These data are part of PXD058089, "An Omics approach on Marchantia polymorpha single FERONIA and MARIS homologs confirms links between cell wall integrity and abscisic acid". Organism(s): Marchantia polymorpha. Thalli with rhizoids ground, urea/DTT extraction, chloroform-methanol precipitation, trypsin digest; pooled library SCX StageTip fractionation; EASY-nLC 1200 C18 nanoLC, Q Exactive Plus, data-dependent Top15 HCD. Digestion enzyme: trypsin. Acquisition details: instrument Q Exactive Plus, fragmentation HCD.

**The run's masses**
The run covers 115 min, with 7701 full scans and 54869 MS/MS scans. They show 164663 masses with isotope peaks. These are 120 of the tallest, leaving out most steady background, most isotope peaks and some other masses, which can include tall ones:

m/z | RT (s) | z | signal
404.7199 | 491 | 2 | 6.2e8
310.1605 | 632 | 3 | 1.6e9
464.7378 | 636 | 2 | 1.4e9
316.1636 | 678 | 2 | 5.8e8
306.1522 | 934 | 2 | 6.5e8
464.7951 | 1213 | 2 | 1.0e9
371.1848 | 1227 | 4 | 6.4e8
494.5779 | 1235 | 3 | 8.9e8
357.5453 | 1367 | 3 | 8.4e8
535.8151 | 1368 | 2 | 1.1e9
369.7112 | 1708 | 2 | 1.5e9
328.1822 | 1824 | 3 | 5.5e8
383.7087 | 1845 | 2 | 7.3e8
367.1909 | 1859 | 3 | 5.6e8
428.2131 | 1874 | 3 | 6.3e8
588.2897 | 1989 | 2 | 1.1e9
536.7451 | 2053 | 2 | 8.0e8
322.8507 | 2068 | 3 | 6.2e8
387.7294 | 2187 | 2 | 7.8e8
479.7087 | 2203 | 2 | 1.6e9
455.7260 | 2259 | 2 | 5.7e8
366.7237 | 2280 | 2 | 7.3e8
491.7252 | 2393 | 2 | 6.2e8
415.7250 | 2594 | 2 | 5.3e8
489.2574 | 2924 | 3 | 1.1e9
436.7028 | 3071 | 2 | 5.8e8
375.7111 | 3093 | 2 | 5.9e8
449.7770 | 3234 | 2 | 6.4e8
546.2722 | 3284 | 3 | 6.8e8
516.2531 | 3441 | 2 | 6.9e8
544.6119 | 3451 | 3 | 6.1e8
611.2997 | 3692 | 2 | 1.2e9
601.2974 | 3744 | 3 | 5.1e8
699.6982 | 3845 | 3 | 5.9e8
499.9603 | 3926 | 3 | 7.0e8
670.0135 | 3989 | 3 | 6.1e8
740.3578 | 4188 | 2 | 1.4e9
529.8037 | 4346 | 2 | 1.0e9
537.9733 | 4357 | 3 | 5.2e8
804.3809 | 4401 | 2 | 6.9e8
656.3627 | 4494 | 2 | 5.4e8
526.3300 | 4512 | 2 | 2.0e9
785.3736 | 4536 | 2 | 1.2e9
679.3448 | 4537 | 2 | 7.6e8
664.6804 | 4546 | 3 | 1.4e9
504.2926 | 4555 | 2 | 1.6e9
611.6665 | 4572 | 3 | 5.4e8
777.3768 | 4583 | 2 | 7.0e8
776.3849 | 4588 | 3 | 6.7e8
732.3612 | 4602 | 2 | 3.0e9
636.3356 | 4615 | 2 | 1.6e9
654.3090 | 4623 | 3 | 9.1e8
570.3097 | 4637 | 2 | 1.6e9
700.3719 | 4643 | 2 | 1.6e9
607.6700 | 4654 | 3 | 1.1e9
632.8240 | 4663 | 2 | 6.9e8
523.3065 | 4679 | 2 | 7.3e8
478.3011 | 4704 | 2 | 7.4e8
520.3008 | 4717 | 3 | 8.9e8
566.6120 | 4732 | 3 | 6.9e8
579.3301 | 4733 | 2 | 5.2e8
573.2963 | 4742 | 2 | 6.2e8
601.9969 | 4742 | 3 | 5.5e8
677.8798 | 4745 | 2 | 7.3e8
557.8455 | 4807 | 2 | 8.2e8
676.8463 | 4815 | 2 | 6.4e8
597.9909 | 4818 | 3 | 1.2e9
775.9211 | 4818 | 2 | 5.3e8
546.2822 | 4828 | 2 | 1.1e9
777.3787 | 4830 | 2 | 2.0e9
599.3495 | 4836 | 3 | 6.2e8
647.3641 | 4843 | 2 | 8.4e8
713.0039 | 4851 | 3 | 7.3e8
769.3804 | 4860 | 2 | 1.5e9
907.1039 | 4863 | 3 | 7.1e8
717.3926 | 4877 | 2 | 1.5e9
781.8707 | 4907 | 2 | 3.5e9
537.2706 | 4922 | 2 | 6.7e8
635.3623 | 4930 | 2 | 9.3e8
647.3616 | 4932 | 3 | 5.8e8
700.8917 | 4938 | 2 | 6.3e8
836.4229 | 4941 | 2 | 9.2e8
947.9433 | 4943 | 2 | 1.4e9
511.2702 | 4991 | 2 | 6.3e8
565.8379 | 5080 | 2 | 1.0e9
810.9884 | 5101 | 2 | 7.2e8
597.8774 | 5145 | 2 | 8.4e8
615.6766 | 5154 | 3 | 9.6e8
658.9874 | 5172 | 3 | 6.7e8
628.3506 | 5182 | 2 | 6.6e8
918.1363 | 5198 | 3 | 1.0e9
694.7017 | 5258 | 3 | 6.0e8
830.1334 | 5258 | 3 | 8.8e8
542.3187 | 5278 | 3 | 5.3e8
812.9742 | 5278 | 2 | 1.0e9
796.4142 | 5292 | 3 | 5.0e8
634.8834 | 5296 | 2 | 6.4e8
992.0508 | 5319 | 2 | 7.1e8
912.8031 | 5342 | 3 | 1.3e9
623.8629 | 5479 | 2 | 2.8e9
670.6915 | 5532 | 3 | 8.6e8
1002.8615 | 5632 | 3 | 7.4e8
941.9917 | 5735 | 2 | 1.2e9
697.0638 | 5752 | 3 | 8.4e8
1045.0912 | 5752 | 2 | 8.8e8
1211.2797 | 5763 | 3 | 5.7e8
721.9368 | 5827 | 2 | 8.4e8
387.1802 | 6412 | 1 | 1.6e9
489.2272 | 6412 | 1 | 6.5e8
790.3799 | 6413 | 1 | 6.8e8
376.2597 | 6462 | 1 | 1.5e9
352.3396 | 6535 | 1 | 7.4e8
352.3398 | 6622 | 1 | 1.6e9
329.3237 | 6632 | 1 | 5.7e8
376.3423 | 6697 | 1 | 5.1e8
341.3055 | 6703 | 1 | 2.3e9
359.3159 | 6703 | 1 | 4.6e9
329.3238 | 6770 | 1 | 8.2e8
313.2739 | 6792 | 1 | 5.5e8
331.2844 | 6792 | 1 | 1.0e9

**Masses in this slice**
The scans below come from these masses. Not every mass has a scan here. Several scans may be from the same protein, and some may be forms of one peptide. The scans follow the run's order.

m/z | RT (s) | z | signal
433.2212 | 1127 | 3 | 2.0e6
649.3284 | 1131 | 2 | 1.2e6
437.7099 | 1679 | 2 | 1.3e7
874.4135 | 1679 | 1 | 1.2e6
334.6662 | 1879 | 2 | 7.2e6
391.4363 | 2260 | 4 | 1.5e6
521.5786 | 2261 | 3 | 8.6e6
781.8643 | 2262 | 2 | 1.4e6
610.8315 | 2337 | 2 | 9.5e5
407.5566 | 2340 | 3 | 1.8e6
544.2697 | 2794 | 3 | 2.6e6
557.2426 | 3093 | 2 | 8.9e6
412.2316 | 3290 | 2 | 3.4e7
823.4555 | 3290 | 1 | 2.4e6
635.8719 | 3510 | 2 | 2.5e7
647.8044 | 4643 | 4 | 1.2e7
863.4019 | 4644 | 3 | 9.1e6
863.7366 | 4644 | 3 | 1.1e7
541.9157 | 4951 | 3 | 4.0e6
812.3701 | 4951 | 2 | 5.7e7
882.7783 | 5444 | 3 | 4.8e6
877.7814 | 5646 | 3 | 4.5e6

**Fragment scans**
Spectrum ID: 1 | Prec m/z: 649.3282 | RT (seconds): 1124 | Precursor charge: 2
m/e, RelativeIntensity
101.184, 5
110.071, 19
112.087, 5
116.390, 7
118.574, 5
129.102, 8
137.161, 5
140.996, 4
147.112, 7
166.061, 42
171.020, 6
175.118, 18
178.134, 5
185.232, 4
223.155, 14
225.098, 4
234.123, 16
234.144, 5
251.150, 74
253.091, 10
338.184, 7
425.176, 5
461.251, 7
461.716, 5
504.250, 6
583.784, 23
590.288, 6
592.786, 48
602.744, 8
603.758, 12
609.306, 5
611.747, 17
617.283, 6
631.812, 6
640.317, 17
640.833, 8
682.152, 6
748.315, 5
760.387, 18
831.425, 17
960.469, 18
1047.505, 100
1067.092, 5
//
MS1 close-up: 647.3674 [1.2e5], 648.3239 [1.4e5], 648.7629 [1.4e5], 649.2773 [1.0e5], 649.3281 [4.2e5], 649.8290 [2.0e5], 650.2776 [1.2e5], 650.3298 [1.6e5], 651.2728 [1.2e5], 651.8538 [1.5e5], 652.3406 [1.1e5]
Ranking:
* IHSEAAVETNAR - 99%
Protein: GPI inositol-deacylase (AXG93_4278s1100, A0A176W3C1)
Labelled peaks: H immonium (110.071); R-17 immonium (112.087); y1 (175.118); a2 (223.155); int HS (225.098); b2 (251.150); b3 (338.184); int HSEA (425.176); y4 (461.251); y11-18^2 (583.784); y5 (590.288); y11^2 (592.786); b6 (609.306); prec-18^2 (640.317); y7 (760.387); y8 (831.425); y9 (960.469); y10 (1047.505)

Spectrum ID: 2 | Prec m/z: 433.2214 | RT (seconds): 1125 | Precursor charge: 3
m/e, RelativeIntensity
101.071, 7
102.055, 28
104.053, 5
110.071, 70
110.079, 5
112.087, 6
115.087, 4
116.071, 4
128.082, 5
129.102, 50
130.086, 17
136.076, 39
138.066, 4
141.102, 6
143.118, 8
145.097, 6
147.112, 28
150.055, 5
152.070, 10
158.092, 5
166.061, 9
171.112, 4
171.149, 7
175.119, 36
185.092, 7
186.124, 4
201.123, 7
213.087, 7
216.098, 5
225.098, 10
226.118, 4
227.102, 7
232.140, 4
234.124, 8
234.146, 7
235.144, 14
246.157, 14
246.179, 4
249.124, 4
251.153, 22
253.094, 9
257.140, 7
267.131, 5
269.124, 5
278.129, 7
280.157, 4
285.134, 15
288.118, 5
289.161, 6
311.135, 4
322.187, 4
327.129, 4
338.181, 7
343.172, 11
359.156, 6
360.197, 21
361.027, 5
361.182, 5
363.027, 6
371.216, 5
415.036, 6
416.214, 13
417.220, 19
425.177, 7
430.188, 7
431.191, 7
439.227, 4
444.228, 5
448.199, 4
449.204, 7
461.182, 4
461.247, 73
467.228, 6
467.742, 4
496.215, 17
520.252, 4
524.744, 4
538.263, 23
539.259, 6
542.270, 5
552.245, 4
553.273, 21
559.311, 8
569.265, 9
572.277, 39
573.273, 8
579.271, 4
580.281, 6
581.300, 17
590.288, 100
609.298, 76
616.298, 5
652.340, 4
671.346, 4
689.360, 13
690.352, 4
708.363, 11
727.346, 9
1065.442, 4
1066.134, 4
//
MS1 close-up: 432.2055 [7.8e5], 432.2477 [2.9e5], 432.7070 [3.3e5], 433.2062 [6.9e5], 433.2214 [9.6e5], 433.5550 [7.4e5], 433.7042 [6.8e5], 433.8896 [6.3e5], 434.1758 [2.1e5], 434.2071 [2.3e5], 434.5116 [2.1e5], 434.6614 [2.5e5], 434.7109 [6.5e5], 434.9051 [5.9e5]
The same neutral mass as scan 1, at another charge and at about the same time. The peaks in common include scan 1's b2, b3, b6, y1, y4 and y5.
Ranking:
* IHSEAAVETNAR - 99%
Protein: GPI inositol-deacylase (AXG93_4278s1100, A0A176W3C1)
Labelled peaks: E immonium (102.055); H immonium (110.071); R-17 immonium (112.087); int AV-28 (143.118); y1-17 (158.092); int AV (171.112); y1 (175.119); int TN (216.098); int HS (225.098); y2 (246.157); b2 (251.153); int SEA (288.118); b3 (338.181); y3-17 (343.172); int SEAA (359.156); y3 (360.197); y8^2 (416.214); int HSEA (425.177); a4 (439.227); y4-17 (444.228); y4 (461.247); b4 (467.228); b5-18 (520.252); b5 (538.263); b11-18^2 (553.273); y5-18 (572.277); y5-17 (573.273); a6 (581.300); y5 (590.288); b6 (609.298); y6-18 (671.346); y6 (689.360); b7-18 (690.352); b7 (708.363)

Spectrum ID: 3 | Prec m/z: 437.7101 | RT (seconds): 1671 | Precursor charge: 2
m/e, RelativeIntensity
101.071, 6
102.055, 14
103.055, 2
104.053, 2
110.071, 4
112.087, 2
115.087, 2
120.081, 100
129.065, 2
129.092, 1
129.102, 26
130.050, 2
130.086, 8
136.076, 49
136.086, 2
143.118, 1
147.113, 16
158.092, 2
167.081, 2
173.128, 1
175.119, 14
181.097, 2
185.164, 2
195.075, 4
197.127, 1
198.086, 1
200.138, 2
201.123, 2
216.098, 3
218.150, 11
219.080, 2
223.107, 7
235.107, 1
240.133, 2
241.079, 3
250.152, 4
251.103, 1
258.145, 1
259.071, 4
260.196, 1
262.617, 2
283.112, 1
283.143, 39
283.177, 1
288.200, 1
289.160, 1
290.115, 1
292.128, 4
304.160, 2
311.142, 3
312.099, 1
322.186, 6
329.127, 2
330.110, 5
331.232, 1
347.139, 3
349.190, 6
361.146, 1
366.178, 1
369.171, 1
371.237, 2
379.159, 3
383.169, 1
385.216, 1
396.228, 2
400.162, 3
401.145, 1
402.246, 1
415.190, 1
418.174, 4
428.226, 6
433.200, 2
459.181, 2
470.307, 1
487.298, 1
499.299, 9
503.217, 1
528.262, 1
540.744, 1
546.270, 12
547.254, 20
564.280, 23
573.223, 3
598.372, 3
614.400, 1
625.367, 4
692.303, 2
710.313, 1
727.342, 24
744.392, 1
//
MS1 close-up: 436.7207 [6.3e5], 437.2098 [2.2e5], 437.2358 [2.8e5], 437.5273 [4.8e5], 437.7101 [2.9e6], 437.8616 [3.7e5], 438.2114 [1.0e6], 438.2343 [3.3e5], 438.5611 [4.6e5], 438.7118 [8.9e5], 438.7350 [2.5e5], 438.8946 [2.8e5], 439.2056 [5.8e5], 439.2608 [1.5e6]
Ranking:
* FYQSMAK - 95%
Protein: Endoplasmin homolog (AXG93_4324s1130, A0A176VZX9)
Labelled peaks: Q immonium (101.071); M immonium (104.053); F immonium (120.081); y1-18 (129.102); y1-17 (130.086); Y immonium (136.076); y1 (147.113); int QS-18 (198.086); y2-18 (200.138); y2-17 (201.123); int QS (216.098); y2 (218.150); int SM (219.080); a2 (283.143); int SMA (290.115); int YQ (292.128); b2 (311.142); int QSM-18 (329.127); int QSM (347.139); y3 (349.190); int YQS (379.159); int QSMA (418.174); y5-18 (546.270); y5-17 (547.254); y5 (564.280); y6-17 (710.313); y6 (727.342)

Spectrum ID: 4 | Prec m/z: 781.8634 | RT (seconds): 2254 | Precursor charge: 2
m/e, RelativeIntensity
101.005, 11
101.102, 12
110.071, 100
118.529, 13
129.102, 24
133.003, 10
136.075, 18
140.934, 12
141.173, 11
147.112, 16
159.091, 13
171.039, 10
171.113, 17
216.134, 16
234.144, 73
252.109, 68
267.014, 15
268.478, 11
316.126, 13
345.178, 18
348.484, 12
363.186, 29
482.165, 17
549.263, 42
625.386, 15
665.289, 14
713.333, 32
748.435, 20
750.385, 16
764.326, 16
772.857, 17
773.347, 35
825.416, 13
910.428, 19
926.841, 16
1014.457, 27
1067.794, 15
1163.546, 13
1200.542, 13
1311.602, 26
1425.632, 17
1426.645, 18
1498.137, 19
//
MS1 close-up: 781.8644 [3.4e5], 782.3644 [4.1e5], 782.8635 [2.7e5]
Ranking:
* HNDDKQYIWESK - 99%
Protein: Endoplasmin homolog (AXG93_4324s1130, A0A176VZX9)
Labelled peaks: H immonium (110.071); y1-18 (129.102); Y immonium (136.075); y1 (147.112); W immonium (159.091); y2-18 (216.134); y2 (234.144); b2 (252.109); int WE (316.126); y3-18 (345.178); y3 (363.186); b4 (482.165); y4 (549.263); b10^2 (665.289); y11^2 (713.333); prec-18^2 (772.857); prec-17^2 (773.347); y6 (825.416); b8 (1014.457); b9 (1200.542); y10 (1311.602)

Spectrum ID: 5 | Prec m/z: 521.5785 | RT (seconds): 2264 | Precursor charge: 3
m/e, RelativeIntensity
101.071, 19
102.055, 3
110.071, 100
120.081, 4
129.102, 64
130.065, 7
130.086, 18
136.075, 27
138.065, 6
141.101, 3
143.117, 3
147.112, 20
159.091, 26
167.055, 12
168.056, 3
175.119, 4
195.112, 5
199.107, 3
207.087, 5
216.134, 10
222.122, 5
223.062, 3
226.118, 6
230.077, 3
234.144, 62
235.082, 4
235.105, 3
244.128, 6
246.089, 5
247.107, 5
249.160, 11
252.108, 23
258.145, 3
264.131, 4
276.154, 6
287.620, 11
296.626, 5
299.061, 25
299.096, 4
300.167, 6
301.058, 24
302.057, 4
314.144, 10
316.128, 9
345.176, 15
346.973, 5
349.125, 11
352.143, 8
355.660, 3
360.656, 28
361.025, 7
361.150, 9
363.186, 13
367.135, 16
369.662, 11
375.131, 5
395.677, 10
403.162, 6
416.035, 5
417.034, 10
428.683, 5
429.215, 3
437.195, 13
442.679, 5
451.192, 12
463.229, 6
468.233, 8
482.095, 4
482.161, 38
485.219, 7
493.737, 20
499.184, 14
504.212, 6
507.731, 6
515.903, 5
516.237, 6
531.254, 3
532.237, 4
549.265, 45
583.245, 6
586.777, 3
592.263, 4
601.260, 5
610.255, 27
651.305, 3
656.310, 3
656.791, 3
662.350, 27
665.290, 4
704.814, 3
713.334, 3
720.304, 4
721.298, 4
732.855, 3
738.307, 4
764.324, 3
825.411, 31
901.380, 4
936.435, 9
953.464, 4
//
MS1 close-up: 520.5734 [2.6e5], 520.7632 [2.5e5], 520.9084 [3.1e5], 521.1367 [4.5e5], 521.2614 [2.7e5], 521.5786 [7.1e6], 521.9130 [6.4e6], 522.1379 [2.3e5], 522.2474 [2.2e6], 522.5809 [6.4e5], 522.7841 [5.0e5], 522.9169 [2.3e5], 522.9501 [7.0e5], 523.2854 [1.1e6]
The same neutral mass as scan 4, in a different charge state and at about the same time. Recurring here: that scan's b4, b10^2, y1, y2, y3, y4, y6 and y11^2.
Ranking:
* HNDDKQYIWESK - 99%
Protein: Endoplasmin homolog (AXG93_4324s1130, A0A176VZX9)
Labelled peaks: Q immonium (101.071); E immonium (102.055); H immonium (110.071); y1-18 (129.102); y1-17 (130.086); Y immonium (136.075); y1 (147.112); W immonium (159.091); y2-18 (216.134); int ND (230.077); y2 (234.144); b2-17 (235.082); int DK (244.128); b2 (252.108); b5-18^2 (296.626); int IW (300.167); int WE (316.128); y3-18 (345.176); b3-18 (349.125); b6-18^2 (360.656); b6-17^2 (361.150); y3 (363.186); b3 (367.135); b6^2 (369.662); int WES (403.162); int IWE (429.215); b7-17^2 (442.679); b7^2 (451.192); int YIW (463.229); y7-18^2 (468.233); b4 (482.161); b8^2 (507.731); prec-17^3 (515.903); prec-17^3 isotope (516.237); y4-18 (531.254); y4-17 (532.237); y4 (549.265); b9-17^2 (592.263); b5 (610.255); y10^2 (656.310); y5 (662.350); b10^2 (665.290); y11-17^2 (704.814); y11^2 (713.334); b6-18 (720.304); b6 (738.307); y6 (825.411); b7 (901.380); y7-17 (936.435); y7 (953.464)

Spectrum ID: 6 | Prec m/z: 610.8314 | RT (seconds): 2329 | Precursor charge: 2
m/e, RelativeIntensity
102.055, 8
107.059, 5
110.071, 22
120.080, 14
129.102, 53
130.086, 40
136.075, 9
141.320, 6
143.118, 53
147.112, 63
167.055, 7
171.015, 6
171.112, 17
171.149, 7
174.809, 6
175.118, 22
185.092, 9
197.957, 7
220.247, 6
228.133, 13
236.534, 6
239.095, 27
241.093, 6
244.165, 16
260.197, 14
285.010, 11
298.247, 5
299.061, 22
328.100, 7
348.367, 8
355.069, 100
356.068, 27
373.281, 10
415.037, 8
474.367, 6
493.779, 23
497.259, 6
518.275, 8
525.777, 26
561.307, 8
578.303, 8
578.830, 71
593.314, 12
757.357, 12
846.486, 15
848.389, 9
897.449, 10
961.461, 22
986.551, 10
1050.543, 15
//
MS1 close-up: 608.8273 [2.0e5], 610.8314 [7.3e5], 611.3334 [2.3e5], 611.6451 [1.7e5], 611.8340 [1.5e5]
Ranking:
* GIGM(ox)TKEDLIK - 99%
Protein: Endoplasmin homolog (AXG93_4324s1130, A0A176VZX9)
Labelled peaks: E immonium (102.055); y1-18 (129.102); y1-17 (130.086); a2 (143.118); y1 (147.112); b2 (171.112); b3 (228.133); y2 (260.197); y3 (373.281); y9-64^2 (493.779); y8^2 (497.259); y9^2 (525.777); prec-64^2 (578.830); y7 (846.486); b8 (848.389); b9 (961.461); y9-64 (986.551); y9 (1050.543)

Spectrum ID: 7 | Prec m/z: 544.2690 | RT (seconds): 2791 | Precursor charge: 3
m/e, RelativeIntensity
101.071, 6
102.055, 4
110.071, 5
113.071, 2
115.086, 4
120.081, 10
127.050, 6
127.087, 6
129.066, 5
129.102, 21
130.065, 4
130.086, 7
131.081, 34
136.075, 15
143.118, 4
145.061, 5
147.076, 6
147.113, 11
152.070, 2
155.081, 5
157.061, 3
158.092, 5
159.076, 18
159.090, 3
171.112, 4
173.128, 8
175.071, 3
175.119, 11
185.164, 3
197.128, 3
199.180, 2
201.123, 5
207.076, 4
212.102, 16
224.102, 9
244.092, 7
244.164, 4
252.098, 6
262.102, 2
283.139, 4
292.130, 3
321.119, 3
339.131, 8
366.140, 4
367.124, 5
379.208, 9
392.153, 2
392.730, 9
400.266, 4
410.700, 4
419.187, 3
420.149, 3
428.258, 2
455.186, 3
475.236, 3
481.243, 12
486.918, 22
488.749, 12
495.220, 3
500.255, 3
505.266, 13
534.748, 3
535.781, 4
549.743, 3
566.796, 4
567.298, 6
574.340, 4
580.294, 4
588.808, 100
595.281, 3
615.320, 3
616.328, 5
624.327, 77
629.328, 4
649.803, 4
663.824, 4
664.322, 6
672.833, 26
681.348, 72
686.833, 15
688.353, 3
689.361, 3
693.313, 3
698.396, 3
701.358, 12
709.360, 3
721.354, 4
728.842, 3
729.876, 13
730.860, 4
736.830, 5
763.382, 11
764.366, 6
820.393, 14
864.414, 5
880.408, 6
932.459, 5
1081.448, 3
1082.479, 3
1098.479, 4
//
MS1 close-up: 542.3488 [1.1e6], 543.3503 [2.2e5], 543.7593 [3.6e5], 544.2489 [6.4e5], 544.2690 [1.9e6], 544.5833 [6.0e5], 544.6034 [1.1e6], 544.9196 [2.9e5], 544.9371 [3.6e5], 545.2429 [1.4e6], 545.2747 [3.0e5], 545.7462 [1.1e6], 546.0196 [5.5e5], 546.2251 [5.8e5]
Ranking:
* DGPNASLRPQSEGFR - 99%
Protein: Sacsin/Nov domain-containing protein (AXG93_2752s1060, A0A176VUX3)
Labelled peaks: Q immonium (101.071); E immonium (102.055); F immonium (120.081); int GP-28 (127.087); int AS-28 (131.081); a2 (145.061); int GP (155.081); y1-17 (158.092); int AS (159.076); int SL-28 (173.128); y1 (175.119); int SL (201.123); int PN (212.102); b3-18 (252.098); int PNA (283.139); b4-18 (366.140); b4-17 (367.124); y3 (379.208); y7^2 (410.700); int ASLR (428.258); b5 (455.186); y13^3 (486.918); y8^2 (488.749); y10-17^2 (580.294); y10^2 (588.808); y5 (595.281); y11-18^2 (615.320); y11^2 (624.327); y12-17^2 (672.833); y12^2 (681.348); y13-17^2 (721.354); b14^2 (728.842); y13^2 (729.876); y7 (820.393)

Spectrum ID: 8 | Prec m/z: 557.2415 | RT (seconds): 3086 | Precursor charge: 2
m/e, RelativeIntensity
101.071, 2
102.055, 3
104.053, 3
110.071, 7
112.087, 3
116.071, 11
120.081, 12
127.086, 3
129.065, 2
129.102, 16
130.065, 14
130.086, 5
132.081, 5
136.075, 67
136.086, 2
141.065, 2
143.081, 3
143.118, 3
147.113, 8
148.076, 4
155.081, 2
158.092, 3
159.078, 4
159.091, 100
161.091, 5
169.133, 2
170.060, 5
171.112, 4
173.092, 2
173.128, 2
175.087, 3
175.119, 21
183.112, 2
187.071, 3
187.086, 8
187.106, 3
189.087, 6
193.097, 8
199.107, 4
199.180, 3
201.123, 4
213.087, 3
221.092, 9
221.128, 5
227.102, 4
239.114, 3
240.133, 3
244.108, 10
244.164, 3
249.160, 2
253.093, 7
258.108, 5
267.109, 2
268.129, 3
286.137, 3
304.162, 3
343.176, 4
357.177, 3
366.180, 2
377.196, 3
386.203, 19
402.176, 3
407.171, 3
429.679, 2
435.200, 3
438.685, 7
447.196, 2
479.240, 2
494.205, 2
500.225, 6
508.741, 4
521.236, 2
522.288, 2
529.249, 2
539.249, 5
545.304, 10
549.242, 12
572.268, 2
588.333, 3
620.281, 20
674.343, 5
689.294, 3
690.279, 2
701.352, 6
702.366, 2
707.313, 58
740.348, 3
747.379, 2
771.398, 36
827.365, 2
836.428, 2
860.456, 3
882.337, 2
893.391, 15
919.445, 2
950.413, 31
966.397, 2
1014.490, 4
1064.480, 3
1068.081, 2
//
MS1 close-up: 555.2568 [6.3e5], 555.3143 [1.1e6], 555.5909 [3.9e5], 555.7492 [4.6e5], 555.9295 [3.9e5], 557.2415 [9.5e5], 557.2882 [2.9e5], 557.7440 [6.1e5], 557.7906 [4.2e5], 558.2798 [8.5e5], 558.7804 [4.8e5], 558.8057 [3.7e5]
Ranking:
* YGWSANMER - 99%
Protein: Endoplasmin homolog (AXG93_4324s1130, A0A176VZX9)
Labelled peaks: E immonium (102.055); M immonium (104.053); R-17 immonium (112.087); Y immonium (136.075); int SA-18 (141.065); y1-17 (158.092); int SA (159.078); W immonium (159.091); y1 (175.119); a2 (193.097); b2 (221.092); int GW (244.108); y2 (304.162); int GWSA (402.176); b3 (407.171); y3 (435.200); y7-17^2 (438.685); y7^2 (447.196); b4 (494.205); y4 (549.242); y5 (620.281); y6-18 (689.294); y6-17 (690.279); y6 (707.313); y7 (893.391); y8 (950.413)
Likely also present: VGWPETAPTR/2 at m/z 557.29, with b3 (343.176); y5 (545.304); y6 (674.343); y7 (771.398)

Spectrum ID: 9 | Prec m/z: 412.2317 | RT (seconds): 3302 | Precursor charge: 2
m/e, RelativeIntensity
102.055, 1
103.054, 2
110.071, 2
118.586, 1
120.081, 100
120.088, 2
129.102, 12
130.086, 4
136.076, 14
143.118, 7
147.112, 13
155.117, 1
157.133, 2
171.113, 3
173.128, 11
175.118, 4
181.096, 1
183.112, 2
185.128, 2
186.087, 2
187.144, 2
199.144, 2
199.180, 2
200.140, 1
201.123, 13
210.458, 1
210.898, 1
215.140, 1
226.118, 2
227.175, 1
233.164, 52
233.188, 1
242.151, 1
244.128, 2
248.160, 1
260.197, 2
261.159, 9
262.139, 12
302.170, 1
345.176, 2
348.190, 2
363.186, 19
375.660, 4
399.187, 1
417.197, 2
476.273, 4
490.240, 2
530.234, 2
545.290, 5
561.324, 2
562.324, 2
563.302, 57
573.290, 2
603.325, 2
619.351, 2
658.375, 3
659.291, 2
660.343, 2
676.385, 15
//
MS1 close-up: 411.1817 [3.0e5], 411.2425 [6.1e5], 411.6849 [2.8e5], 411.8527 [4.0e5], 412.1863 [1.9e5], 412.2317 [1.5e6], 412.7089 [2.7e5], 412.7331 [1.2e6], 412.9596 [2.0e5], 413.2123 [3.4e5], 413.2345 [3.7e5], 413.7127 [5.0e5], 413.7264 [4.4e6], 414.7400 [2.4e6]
Ranking:
* FLSLTDK - 99%
Protein: Endoplasmin homolog (AXG93_4324s1130, A0A176VZX9)
Labelled peaks: F immonium (120.081); y1-18 (129.102); y1-17 (130.086); y1 (147.112); int LS-28 (173.128); int LS-18 (183.112); int LT-28 (187.144); int LS (201.123); int LT (215.140); a2 (233.164); y2-18 (244.128); b2 (261.159); y2 (262.139); int SLT (302.170); y3-18 (345.176); b3 (348.190); y3 (363.186); int SLTD (417.197); y4 (476.273); y5-18 (545.290); b5 (562.324); y5 (563.302); y6-18 (658.375); y6 (676.385)

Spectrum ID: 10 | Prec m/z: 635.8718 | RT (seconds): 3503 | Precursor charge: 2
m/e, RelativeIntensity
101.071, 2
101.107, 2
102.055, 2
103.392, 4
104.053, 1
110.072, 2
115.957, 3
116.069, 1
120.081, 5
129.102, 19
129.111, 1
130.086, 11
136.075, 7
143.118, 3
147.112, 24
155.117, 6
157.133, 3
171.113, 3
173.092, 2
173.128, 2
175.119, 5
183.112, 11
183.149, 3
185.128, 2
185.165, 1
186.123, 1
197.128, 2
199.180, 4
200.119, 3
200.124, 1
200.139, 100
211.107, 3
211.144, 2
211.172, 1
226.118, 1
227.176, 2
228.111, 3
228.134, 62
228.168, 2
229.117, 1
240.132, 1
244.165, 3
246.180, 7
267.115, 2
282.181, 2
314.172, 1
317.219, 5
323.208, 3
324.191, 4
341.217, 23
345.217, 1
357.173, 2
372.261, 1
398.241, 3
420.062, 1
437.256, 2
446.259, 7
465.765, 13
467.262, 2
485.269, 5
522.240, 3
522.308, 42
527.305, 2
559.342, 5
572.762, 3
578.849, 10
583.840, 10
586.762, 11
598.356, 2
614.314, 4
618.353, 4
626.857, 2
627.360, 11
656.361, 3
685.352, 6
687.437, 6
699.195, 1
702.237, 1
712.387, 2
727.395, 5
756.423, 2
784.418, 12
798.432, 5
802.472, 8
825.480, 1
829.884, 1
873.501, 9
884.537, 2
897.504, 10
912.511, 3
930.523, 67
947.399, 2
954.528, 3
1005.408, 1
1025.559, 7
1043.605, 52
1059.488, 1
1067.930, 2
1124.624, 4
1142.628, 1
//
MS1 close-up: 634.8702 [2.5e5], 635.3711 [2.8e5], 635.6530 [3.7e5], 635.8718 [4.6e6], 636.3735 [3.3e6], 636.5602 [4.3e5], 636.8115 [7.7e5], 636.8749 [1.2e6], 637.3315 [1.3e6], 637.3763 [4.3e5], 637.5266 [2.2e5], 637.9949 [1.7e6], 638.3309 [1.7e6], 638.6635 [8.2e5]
Ranking:
* NLLGADKIEAVK - 99%
Protein: Endoplasmin homolog (AXG93_4324s1130, A0A176VZX9)
Labelled peaks: K immonium (101.107); E immonium (102.055); y1-18 (129.102); y1-17 (130.086); int LG-28 (143.118); y1 (147.112); int LG (171.113); int LL-28 (199.180); a2 (200.139); b2-17 (211.107); int LL (227.176); b2 (228.134); y2 (246.180); int IEA (314.172); y3 (317.219); b3-18 (323.208); b3-17 (324.191); b3 (341.217); int LGAD (357.173); b4 (398.241); y8^2 (437.256); y4 (446.259); y9^2 (465.765); y10^2 (522.308); y5 (559.342); y11^2 (578.849); prec-17^2 (627.360); y6 (687.437); y7 (802.472); b8 (825.480); y8 (873.501); y9-18 (912.511); y9 (930.523); b9 (954.528); b10 (1025.559); y10 (1043.605); b11 (1124.624)

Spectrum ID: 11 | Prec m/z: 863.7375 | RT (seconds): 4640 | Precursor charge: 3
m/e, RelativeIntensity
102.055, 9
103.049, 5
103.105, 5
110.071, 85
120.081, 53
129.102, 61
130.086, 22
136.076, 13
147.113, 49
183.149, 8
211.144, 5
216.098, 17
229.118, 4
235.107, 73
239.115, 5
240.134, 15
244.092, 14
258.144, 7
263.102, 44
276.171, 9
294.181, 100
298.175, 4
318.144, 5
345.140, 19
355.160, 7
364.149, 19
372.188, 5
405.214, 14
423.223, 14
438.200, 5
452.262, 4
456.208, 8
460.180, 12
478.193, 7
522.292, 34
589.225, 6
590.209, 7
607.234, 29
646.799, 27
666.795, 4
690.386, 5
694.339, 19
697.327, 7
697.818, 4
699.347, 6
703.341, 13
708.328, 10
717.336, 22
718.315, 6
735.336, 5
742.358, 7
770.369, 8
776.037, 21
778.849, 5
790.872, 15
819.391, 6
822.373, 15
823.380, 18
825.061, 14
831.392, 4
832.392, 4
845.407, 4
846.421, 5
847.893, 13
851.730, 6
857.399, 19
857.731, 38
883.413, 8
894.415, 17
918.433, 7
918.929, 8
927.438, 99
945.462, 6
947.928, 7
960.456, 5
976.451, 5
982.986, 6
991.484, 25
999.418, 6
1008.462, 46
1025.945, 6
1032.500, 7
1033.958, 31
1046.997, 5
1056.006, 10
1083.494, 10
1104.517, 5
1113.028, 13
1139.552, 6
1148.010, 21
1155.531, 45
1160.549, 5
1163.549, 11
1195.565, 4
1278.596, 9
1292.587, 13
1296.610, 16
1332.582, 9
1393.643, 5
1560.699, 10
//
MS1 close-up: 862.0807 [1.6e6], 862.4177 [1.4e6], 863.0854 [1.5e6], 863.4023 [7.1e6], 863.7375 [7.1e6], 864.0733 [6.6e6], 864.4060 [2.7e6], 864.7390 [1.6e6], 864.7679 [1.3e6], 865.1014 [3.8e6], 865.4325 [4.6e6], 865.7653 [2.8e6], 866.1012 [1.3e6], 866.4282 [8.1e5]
Ranking:
* DFTNEKPISYTHFNAEGDVEFK at M+1 - 99%
Protein: Endoplasmin homolog (AXG93_4324s1130, A0A176VZX9)
Labelled peaks: E immonium (102.055); H immonium (110.071); F immonium (120.081); y1-18 (129.102); y1-17 (130.086); Y immonium (136.076); y1 (147.113); int PI-28 (183.149); int PI (211.144); int TN (216.098); int VE (229.118); a2 (235.107); int TH (239.115); int EK-18 (240.134); int NE (244.092); int EK (258.144); b2 (263.102); y2-18 (276.171); y2 (294.181); int PIS (298.175); int TNE (345.140); b3 (364.149); int NEK (372.188); y3-18 (405.214); y3 (423.223); b4-18 (460.180); b4 (478.193); y4 (522.292); b5-18 (589.225); b5-17 (590.209); b5 (607.234); y11^2 (646.799); y6 (694.339); y12^2 (697.327); int PISYTH (699.347); b12-18^2 (708.328); b12^2 (717.336); b6 (735.336); y19^3 (742.358); y20^3 (776.037); y13^2 (778.849); b13^2 (790.872); y14^2 (822.373); y7 (823.380); y21^3 (825.061); b14^2 (847.893); prec-18^3 (857.399); prec-17^3 (857.731); b15^2 (883.413); y8 (894.415); y16-18^2 (918.433); y16-17^2 (918.929); y16^2 (927.438); b8 (945.462); b16^2 (947.928); b17^2 (976.451); y17^2 (991.484); y9 (1008.462); b9 (1032.500); b18^2 (1033.958); y18-18^2 (1046.997); y18^2 (1056.006); b19^2 (1083.494); y19-17^2 (1104.517); y19^2 (1113.028); b20^2 (1148.010); y10 (1155.531); y20^2 (1163.549); b10 (1195.565); b11-18 (1278.596); y11 (1292.587); b11 (1296.610); y12 (1393.643)

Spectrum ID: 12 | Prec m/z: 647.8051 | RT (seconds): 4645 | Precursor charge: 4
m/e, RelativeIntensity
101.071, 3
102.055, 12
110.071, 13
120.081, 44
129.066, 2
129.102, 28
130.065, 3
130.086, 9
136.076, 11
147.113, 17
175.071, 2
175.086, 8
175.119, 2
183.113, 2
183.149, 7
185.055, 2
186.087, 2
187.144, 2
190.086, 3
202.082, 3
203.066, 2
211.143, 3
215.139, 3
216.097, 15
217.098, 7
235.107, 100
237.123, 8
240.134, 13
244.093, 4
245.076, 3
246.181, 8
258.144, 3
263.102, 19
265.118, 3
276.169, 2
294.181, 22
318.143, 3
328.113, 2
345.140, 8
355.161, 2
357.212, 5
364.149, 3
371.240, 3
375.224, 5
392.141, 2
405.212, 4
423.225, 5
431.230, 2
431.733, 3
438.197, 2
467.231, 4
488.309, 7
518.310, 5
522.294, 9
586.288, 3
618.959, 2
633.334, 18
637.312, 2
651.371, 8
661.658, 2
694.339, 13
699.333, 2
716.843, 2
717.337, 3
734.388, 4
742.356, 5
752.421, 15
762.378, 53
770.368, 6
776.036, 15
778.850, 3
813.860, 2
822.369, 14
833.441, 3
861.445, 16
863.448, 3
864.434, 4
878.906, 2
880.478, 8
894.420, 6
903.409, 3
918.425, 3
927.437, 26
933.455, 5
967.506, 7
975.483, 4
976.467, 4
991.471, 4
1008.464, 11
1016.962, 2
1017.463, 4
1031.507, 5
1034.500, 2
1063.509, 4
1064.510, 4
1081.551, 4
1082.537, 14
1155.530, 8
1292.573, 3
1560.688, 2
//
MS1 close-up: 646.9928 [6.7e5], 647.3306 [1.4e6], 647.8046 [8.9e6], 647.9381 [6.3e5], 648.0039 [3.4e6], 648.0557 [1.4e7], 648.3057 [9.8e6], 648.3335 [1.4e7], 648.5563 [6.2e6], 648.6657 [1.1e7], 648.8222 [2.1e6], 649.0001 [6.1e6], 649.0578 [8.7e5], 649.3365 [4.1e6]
Ranking:
* DFTNEKPISYTHFNAEGDVEFK - 99%
Protein: Endoplasmin homolog (AXG93_4324s1130, A0A176VZX9)
Labelled peaks: E immonium (102.055); H immonium (110.071); F immonium (120.081); y1-18 (129.102); y1-17 (130.086); Y immonium (136.076); y1 (147.113); int PI-28 (183.149); int NA (186.087); int PI (211.143); int TN (216.097); a2 (235.107); int YT-28 (237.123); int EK-18 (240.134); int NE (244.093); int EK (258.144); b2 (263.102); int YT (265.118); y2-18 (276.169); y2 (294.181); int TNE (345.140); b3 (364.149); y3-18 (405.212); y3 (423.225); y4 (522.294); y5 (637.312); y6 (694.339); b12^2 (717.337); y19^3 (742.356); y20^3 (776.036); y13^2 (778.850); y14-17^2 (813.860); y14^2 (822.369); y15^2 (878.906); y8 (894.420); y16-18^2 (918.425); y16^2 (927.437); y9 (1008.464); y10 (1155.530)
Likely also present: RLTFDEVNSQTYLEVK/3 at m/z 648.00, with y2 (246.181); b3 (371.240); y3 (375.224); y4 (488.309); b4 (518.310); b5 (633.334); y5 (651.371); y6 (752.421); b6 (762.378); b7 (861.445); y7 (880.478); y8 (967.506); b8 (975.483); y9 (1081.551)

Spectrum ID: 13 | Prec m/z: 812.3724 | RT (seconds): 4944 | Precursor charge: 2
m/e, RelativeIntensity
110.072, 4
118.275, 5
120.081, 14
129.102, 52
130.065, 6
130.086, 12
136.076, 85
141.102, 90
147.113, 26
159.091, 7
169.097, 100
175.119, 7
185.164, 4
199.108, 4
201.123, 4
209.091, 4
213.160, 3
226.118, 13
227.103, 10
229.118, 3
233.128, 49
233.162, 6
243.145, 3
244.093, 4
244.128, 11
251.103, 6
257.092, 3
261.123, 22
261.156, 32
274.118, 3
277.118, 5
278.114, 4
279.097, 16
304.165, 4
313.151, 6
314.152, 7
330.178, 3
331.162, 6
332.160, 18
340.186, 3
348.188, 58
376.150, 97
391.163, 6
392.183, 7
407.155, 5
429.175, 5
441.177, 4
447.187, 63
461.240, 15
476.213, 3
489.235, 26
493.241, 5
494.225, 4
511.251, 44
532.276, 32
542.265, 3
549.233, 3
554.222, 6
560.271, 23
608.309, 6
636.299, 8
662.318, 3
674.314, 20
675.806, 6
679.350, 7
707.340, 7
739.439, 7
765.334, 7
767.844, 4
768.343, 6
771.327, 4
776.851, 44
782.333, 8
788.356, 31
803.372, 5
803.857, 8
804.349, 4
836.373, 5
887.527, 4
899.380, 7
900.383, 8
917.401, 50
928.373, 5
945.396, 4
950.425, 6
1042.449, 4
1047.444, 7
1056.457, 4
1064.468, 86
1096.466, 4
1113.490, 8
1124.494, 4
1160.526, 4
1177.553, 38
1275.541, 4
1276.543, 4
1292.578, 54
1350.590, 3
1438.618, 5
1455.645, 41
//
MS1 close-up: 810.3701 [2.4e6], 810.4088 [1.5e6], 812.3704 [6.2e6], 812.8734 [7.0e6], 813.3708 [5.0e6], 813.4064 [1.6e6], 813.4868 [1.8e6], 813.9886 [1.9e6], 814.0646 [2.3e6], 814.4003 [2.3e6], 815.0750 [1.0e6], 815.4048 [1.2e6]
Ranking:
* APYDLFENYYSNK - 99%
Protein: Endoplasmin homolog (AXG93_4324s1130, A0A176VZX9)
Labelled peaks: F immonium (120.081); y1-18 (129.102); y1-17 (130.086); Y immonium (136.076); a2 (141.102); y1 (147.113); b2 (169.097); int DL-28 (201.123); int DL (229.118); int PY-28 (233.128); y2-18 (243.145); int EN (244.093); y2-17 (244.128); int YS (251.103); int PY (261.123); y2 (261.156); int FE (277.118); int NY (278.114); int YD (279.097); a3 (304.165); b3-18 (314.152); y3-18 (330.178); y3-17 (331.162); b3 (332.160); y3 (348.188); int PYD (376.150); int FEN (391.163); int YDL (392.183); int ENY (407.155); b4-18 (429.175); int NYY (441.177); b4 (447.187); int PYDL (489.235); y4-18 (493.241); y4-17 (494.225); y4 (511.251); a5 (532.276); b5-18 (542.265); int FENY (554.222); b5 (560.271); int PYDLF (636.299); y5 (674.314); b6 (707.340); y12-18^2 (767.844); y12-17^2 (768.343); y6-17 (771.327); y12^2 (776.851); y6 (788.356); prec-18^2 (803.372); prec-17^2 (803.857); y7 (917.401); b8 (950.425); y8-17 (1047.444); y8 (1064.468); b9-17 (1096.466); b9 (1113.490); y9-17 (1160.526); y9 (1177.553); b10 (1276.543); y10 (1292.578); y11-17 (1438.618); y11 (1455.645)

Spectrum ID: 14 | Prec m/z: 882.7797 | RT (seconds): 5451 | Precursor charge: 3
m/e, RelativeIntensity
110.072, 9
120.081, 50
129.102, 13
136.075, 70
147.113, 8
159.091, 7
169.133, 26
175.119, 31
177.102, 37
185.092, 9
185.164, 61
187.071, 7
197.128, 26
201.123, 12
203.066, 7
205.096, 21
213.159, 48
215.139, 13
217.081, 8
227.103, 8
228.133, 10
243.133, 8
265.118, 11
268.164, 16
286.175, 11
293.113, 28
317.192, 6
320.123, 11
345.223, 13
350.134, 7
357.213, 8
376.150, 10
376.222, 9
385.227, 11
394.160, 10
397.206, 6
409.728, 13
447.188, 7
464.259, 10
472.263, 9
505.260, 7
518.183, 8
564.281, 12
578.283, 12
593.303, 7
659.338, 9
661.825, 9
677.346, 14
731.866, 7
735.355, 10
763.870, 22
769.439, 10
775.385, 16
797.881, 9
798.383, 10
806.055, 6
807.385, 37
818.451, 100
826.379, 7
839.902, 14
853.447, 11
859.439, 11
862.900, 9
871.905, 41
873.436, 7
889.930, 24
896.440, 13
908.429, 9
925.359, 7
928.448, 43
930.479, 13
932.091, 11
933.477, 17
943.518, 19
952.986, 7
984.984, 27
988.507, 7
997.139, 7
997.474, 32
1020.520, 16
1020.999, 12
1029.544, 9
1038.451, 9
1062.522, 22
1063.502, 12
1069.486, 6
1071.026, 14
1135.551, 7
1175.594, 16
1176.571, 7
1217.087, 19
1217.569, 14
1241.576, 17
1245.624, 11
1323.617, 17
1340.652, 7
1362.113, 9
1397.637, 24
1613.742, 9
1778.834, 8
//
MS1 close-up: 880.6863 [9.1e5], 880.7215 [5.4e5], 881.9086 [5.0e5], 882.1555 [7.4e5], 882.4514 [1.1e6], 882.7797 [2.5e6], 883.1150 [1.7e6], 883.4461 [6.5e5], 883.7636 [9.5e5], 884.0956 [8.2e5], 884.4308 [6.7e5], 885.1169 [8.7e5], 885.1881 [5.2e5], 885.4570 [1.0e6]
Ranking:
* LVYETALLESGFM(ox)LEDPKEFAAR at M+1 - 99%
Protein: Endoplasmin homolog (AXG93_4324s1130, A0A176VZX9)
Labelled peaks: F immonium (120.081); Y immonium (136.075); y1 (175.119); int GF-28 (177.102); a2 (185.164); int GF (205.096); b2 (213.159); int LE-28 (215.139); int ES (217.081); int LE (243.133); int YE-28 (265.118); int TAL-18 (268.164); int TAL (286.175); int YE (293.113); y3 (317.192); int YET-18 (376.150); b3 (376.222); int YET (394.160); y7^2 (409.728); y4 (464.259); b4 (505.260); y5 (593.303); b6-18 (659.338); y11^2 (661.825); b6 (677.346); y13-64^2 (731.866); y12^2 (735.355); y13^2 (763.870); y14-64^2 (775.385); y14-18^2 (798.383); y14^2 (807.385); y7 (818.451); y15-64^2 (839.902); y15-18^2 (862.900); y15^2 (871.905); y16^2 (928.448); y8 (933.477); y17-64^2 (952.986); y17^2 (984.984); y18-64^2 (988.507); y18^2 (1020.520); y9 (1062.522); y19^2 (1071.026); y20^2 (1135.551); y10 (1175.594); y21^2 (1217.087); y14 (1613.742)

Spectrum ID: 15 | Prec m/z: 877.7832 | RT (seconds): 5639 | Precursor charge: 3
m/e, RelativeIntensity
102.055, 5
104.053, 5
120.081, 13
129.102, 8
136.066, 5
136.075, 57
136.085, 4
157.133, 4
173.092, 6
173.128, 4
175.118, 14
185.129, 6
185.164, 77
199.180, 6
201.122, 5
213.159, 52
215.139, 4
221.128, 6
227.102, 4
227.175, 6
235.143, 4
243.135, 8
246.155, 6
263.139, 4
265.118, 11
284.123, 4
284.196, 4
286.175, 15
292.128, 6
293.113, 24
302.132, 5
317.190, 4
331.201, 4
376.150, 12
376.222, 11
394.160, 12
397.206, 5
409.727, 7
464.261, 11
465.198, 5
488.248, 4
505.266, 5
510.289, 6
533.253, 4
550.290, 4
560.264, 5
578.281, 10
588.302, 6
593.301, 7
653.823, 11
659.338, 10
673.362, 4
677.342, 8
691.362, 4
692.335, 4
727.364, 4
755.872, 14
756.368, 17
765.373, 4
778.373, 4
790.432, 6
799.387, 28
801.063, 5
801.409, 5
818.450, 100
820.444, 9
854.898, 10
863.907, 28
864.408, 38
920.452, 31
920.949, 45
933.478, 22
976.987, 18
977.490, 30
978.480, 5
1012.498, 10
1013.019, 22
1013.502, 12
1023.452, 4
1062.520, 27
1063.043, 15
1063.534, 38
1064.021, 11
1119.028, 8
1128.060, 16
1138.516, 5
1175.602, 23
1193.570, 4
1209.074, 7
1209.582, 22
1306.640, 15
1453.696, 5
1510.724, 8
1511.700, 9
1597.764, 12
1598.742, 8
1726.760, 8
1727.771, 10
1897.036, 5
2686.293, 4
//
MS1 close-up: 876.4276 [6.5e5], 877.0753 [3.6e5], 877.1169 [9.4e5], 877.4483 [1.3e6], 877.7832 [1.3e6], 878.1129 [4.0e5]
Ranking:
* LVYETALLESGFMLEDPKEFAAR at M+2 - 99%
Protein: Endoplasmin homolog (AXG93_4324s1130, A0A176VZX9)
Labelled peaks: E immonium (102.055); M immonium (104.053); F immonium (120.081); Y immonium (136.075); int AL-28 (157.133); int TA (173.092); y1 (175.118); int AL (185.129); a2 (185.164); int LL-28 (199.180); b2 (213.159); int LE-28 (215.139); int LL (227.175); int VY-28 (235.143); int LE (243.135); y2 (246.155); int VY (263.139); int YE-28 (265.118); int ETA-18 (284.123); int TAL (286.175); int SGF (292.128); int YE (293.113); int ETA (302.132); y3 (317.190); int YET-18 (376.150); b3 (376.222); int YET (394.160); y7^2 (409.727); y4 (464.261); int YETA (465.198); b4 (505.266); y10^2 (588.302); y5 (593.301); y11^2 (653.823); b6-18 (659.338); b6 (677.342); y12^2 (727.364); y13^2 (755.872); y13^2 isotope (756.368); b7 (790.432); y14^2 (799.387); y7 (818.450); y15-18^2 (854.898); y15^2 (863.907); y15^2 isotope (864.408); y16^2 (920.452); y16^2 isotope (920.949); y8 (933.478); y17^2 (976.987); y17^2 isotope (977.490); y18^2 (1012.498); y9 (1062.520); y19^2 (1063.043); y20-17^2 (1119.028); y10 (1175.602); y21^2 (1209.074); y21^2 isotope (1209.582); y11 (1306.640); y12 (1453.696); y13 (1510.724); y14 (1597.764)

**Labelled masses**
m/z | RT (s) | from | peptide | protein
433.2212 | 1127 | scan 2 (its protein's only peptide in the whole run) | IHSEAAVETNAR | GPI inositol-deacylase (A0A176W3C1) (rests on one peptide)
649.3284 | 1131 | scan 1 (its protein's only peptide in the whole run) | IHSEAAVETNAR | GPI inositol-deacylase (A0A176W3C1) (rests on one peptide)
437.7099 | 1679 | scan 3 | FYQSMAK | Endoplasmin homolog (A0A176VZX9)
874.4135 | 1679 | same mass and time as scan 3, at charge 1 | FYQSMAK | Endoplasmin homolog (A0A176VZX9)
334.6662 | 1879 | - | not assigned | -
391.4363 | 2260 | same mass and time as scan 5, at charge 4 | HNDDKQYIWESK | Endoplasmin homolog (A0A176VZX9)
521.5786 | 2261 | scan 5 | HNDDKQYIWESK | Endoplasmin homolog (A0A176VZX9)
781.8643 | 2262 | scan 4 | HNDDKQYIWESK | Endoplasmin homolog (A0A176VZX9)
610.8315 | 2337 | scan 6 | GIGM(ox)TKEDLIK | Endoplasmin homolog (A0A176VZX9)
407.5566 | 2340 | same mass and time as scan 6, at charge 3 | GIGM(ox)TKEDLIK | Endoplasmin homolog (A0A176VZX9)
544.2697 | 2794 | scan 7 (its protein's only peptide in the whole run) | DGPNASLRPQSEGFR | Sacsin/Nov domain-containing protein (A0A176VUX3) (rests on one peptide)
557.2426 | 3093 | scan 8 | YGWSANMER | Endoplasmin homolog (A0A176VZX9)
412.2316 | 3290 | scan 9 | FLSLTDK | Endoplasmin homolog (A0A176VZX9)
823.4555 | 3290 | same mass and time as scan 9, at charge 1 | FLSLTDK | Endoplasmin homolog (A0A176VZX9)
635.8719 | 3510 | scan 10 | NLLGADKIEAVK | Endoplasmin homolog (A0A176VZX9)
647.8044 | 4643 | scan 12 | DFTNEKPISYTHFNAEGDVEFK | Endoplasmin homolog (A0A176VZX9)
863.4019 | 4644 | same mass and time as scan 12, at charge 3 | DFTNEKPISYTHFNAEGDVEFK | Endoplasmin homolog (A0A176VZX9)
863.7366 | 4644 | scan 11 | DFTNEKPISYTHFNAEGDVEFK at M+1 | Endoplasmin homolog (A0A176VZX9)
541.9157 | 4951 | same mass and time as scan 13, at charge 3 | APYDLFENYYSNK | Endoplasmin homolog (A0A176VZX9)
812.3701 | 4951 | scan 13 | APYDLFENYYSNK | Endoplasmin homolog (A0A176VZX9)
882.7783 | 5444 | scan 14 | LVYETALLESGFM(ox)LEDPKEFAAR at M+1 | Endoplasmin homolog (A0A176VZX9)
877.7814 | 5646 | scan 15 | LVYETALLESGFMLEDPKEFAAR at M+2 | Endoplasmin homolog (A0A176VZX9)

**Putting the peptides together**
- Scans 3, 4, 5, 6, 8, 9, 10, 11, 12, 13, 14 and 15: 9 peptides of Endoplasmin homolog (AXG93_4324s1130, A0A176VZX9). These scans cover residues 124-130, 160-170, 219-230, 367-395, 404-416, 658-669, 686-694 and 747-769 of its 844 residues.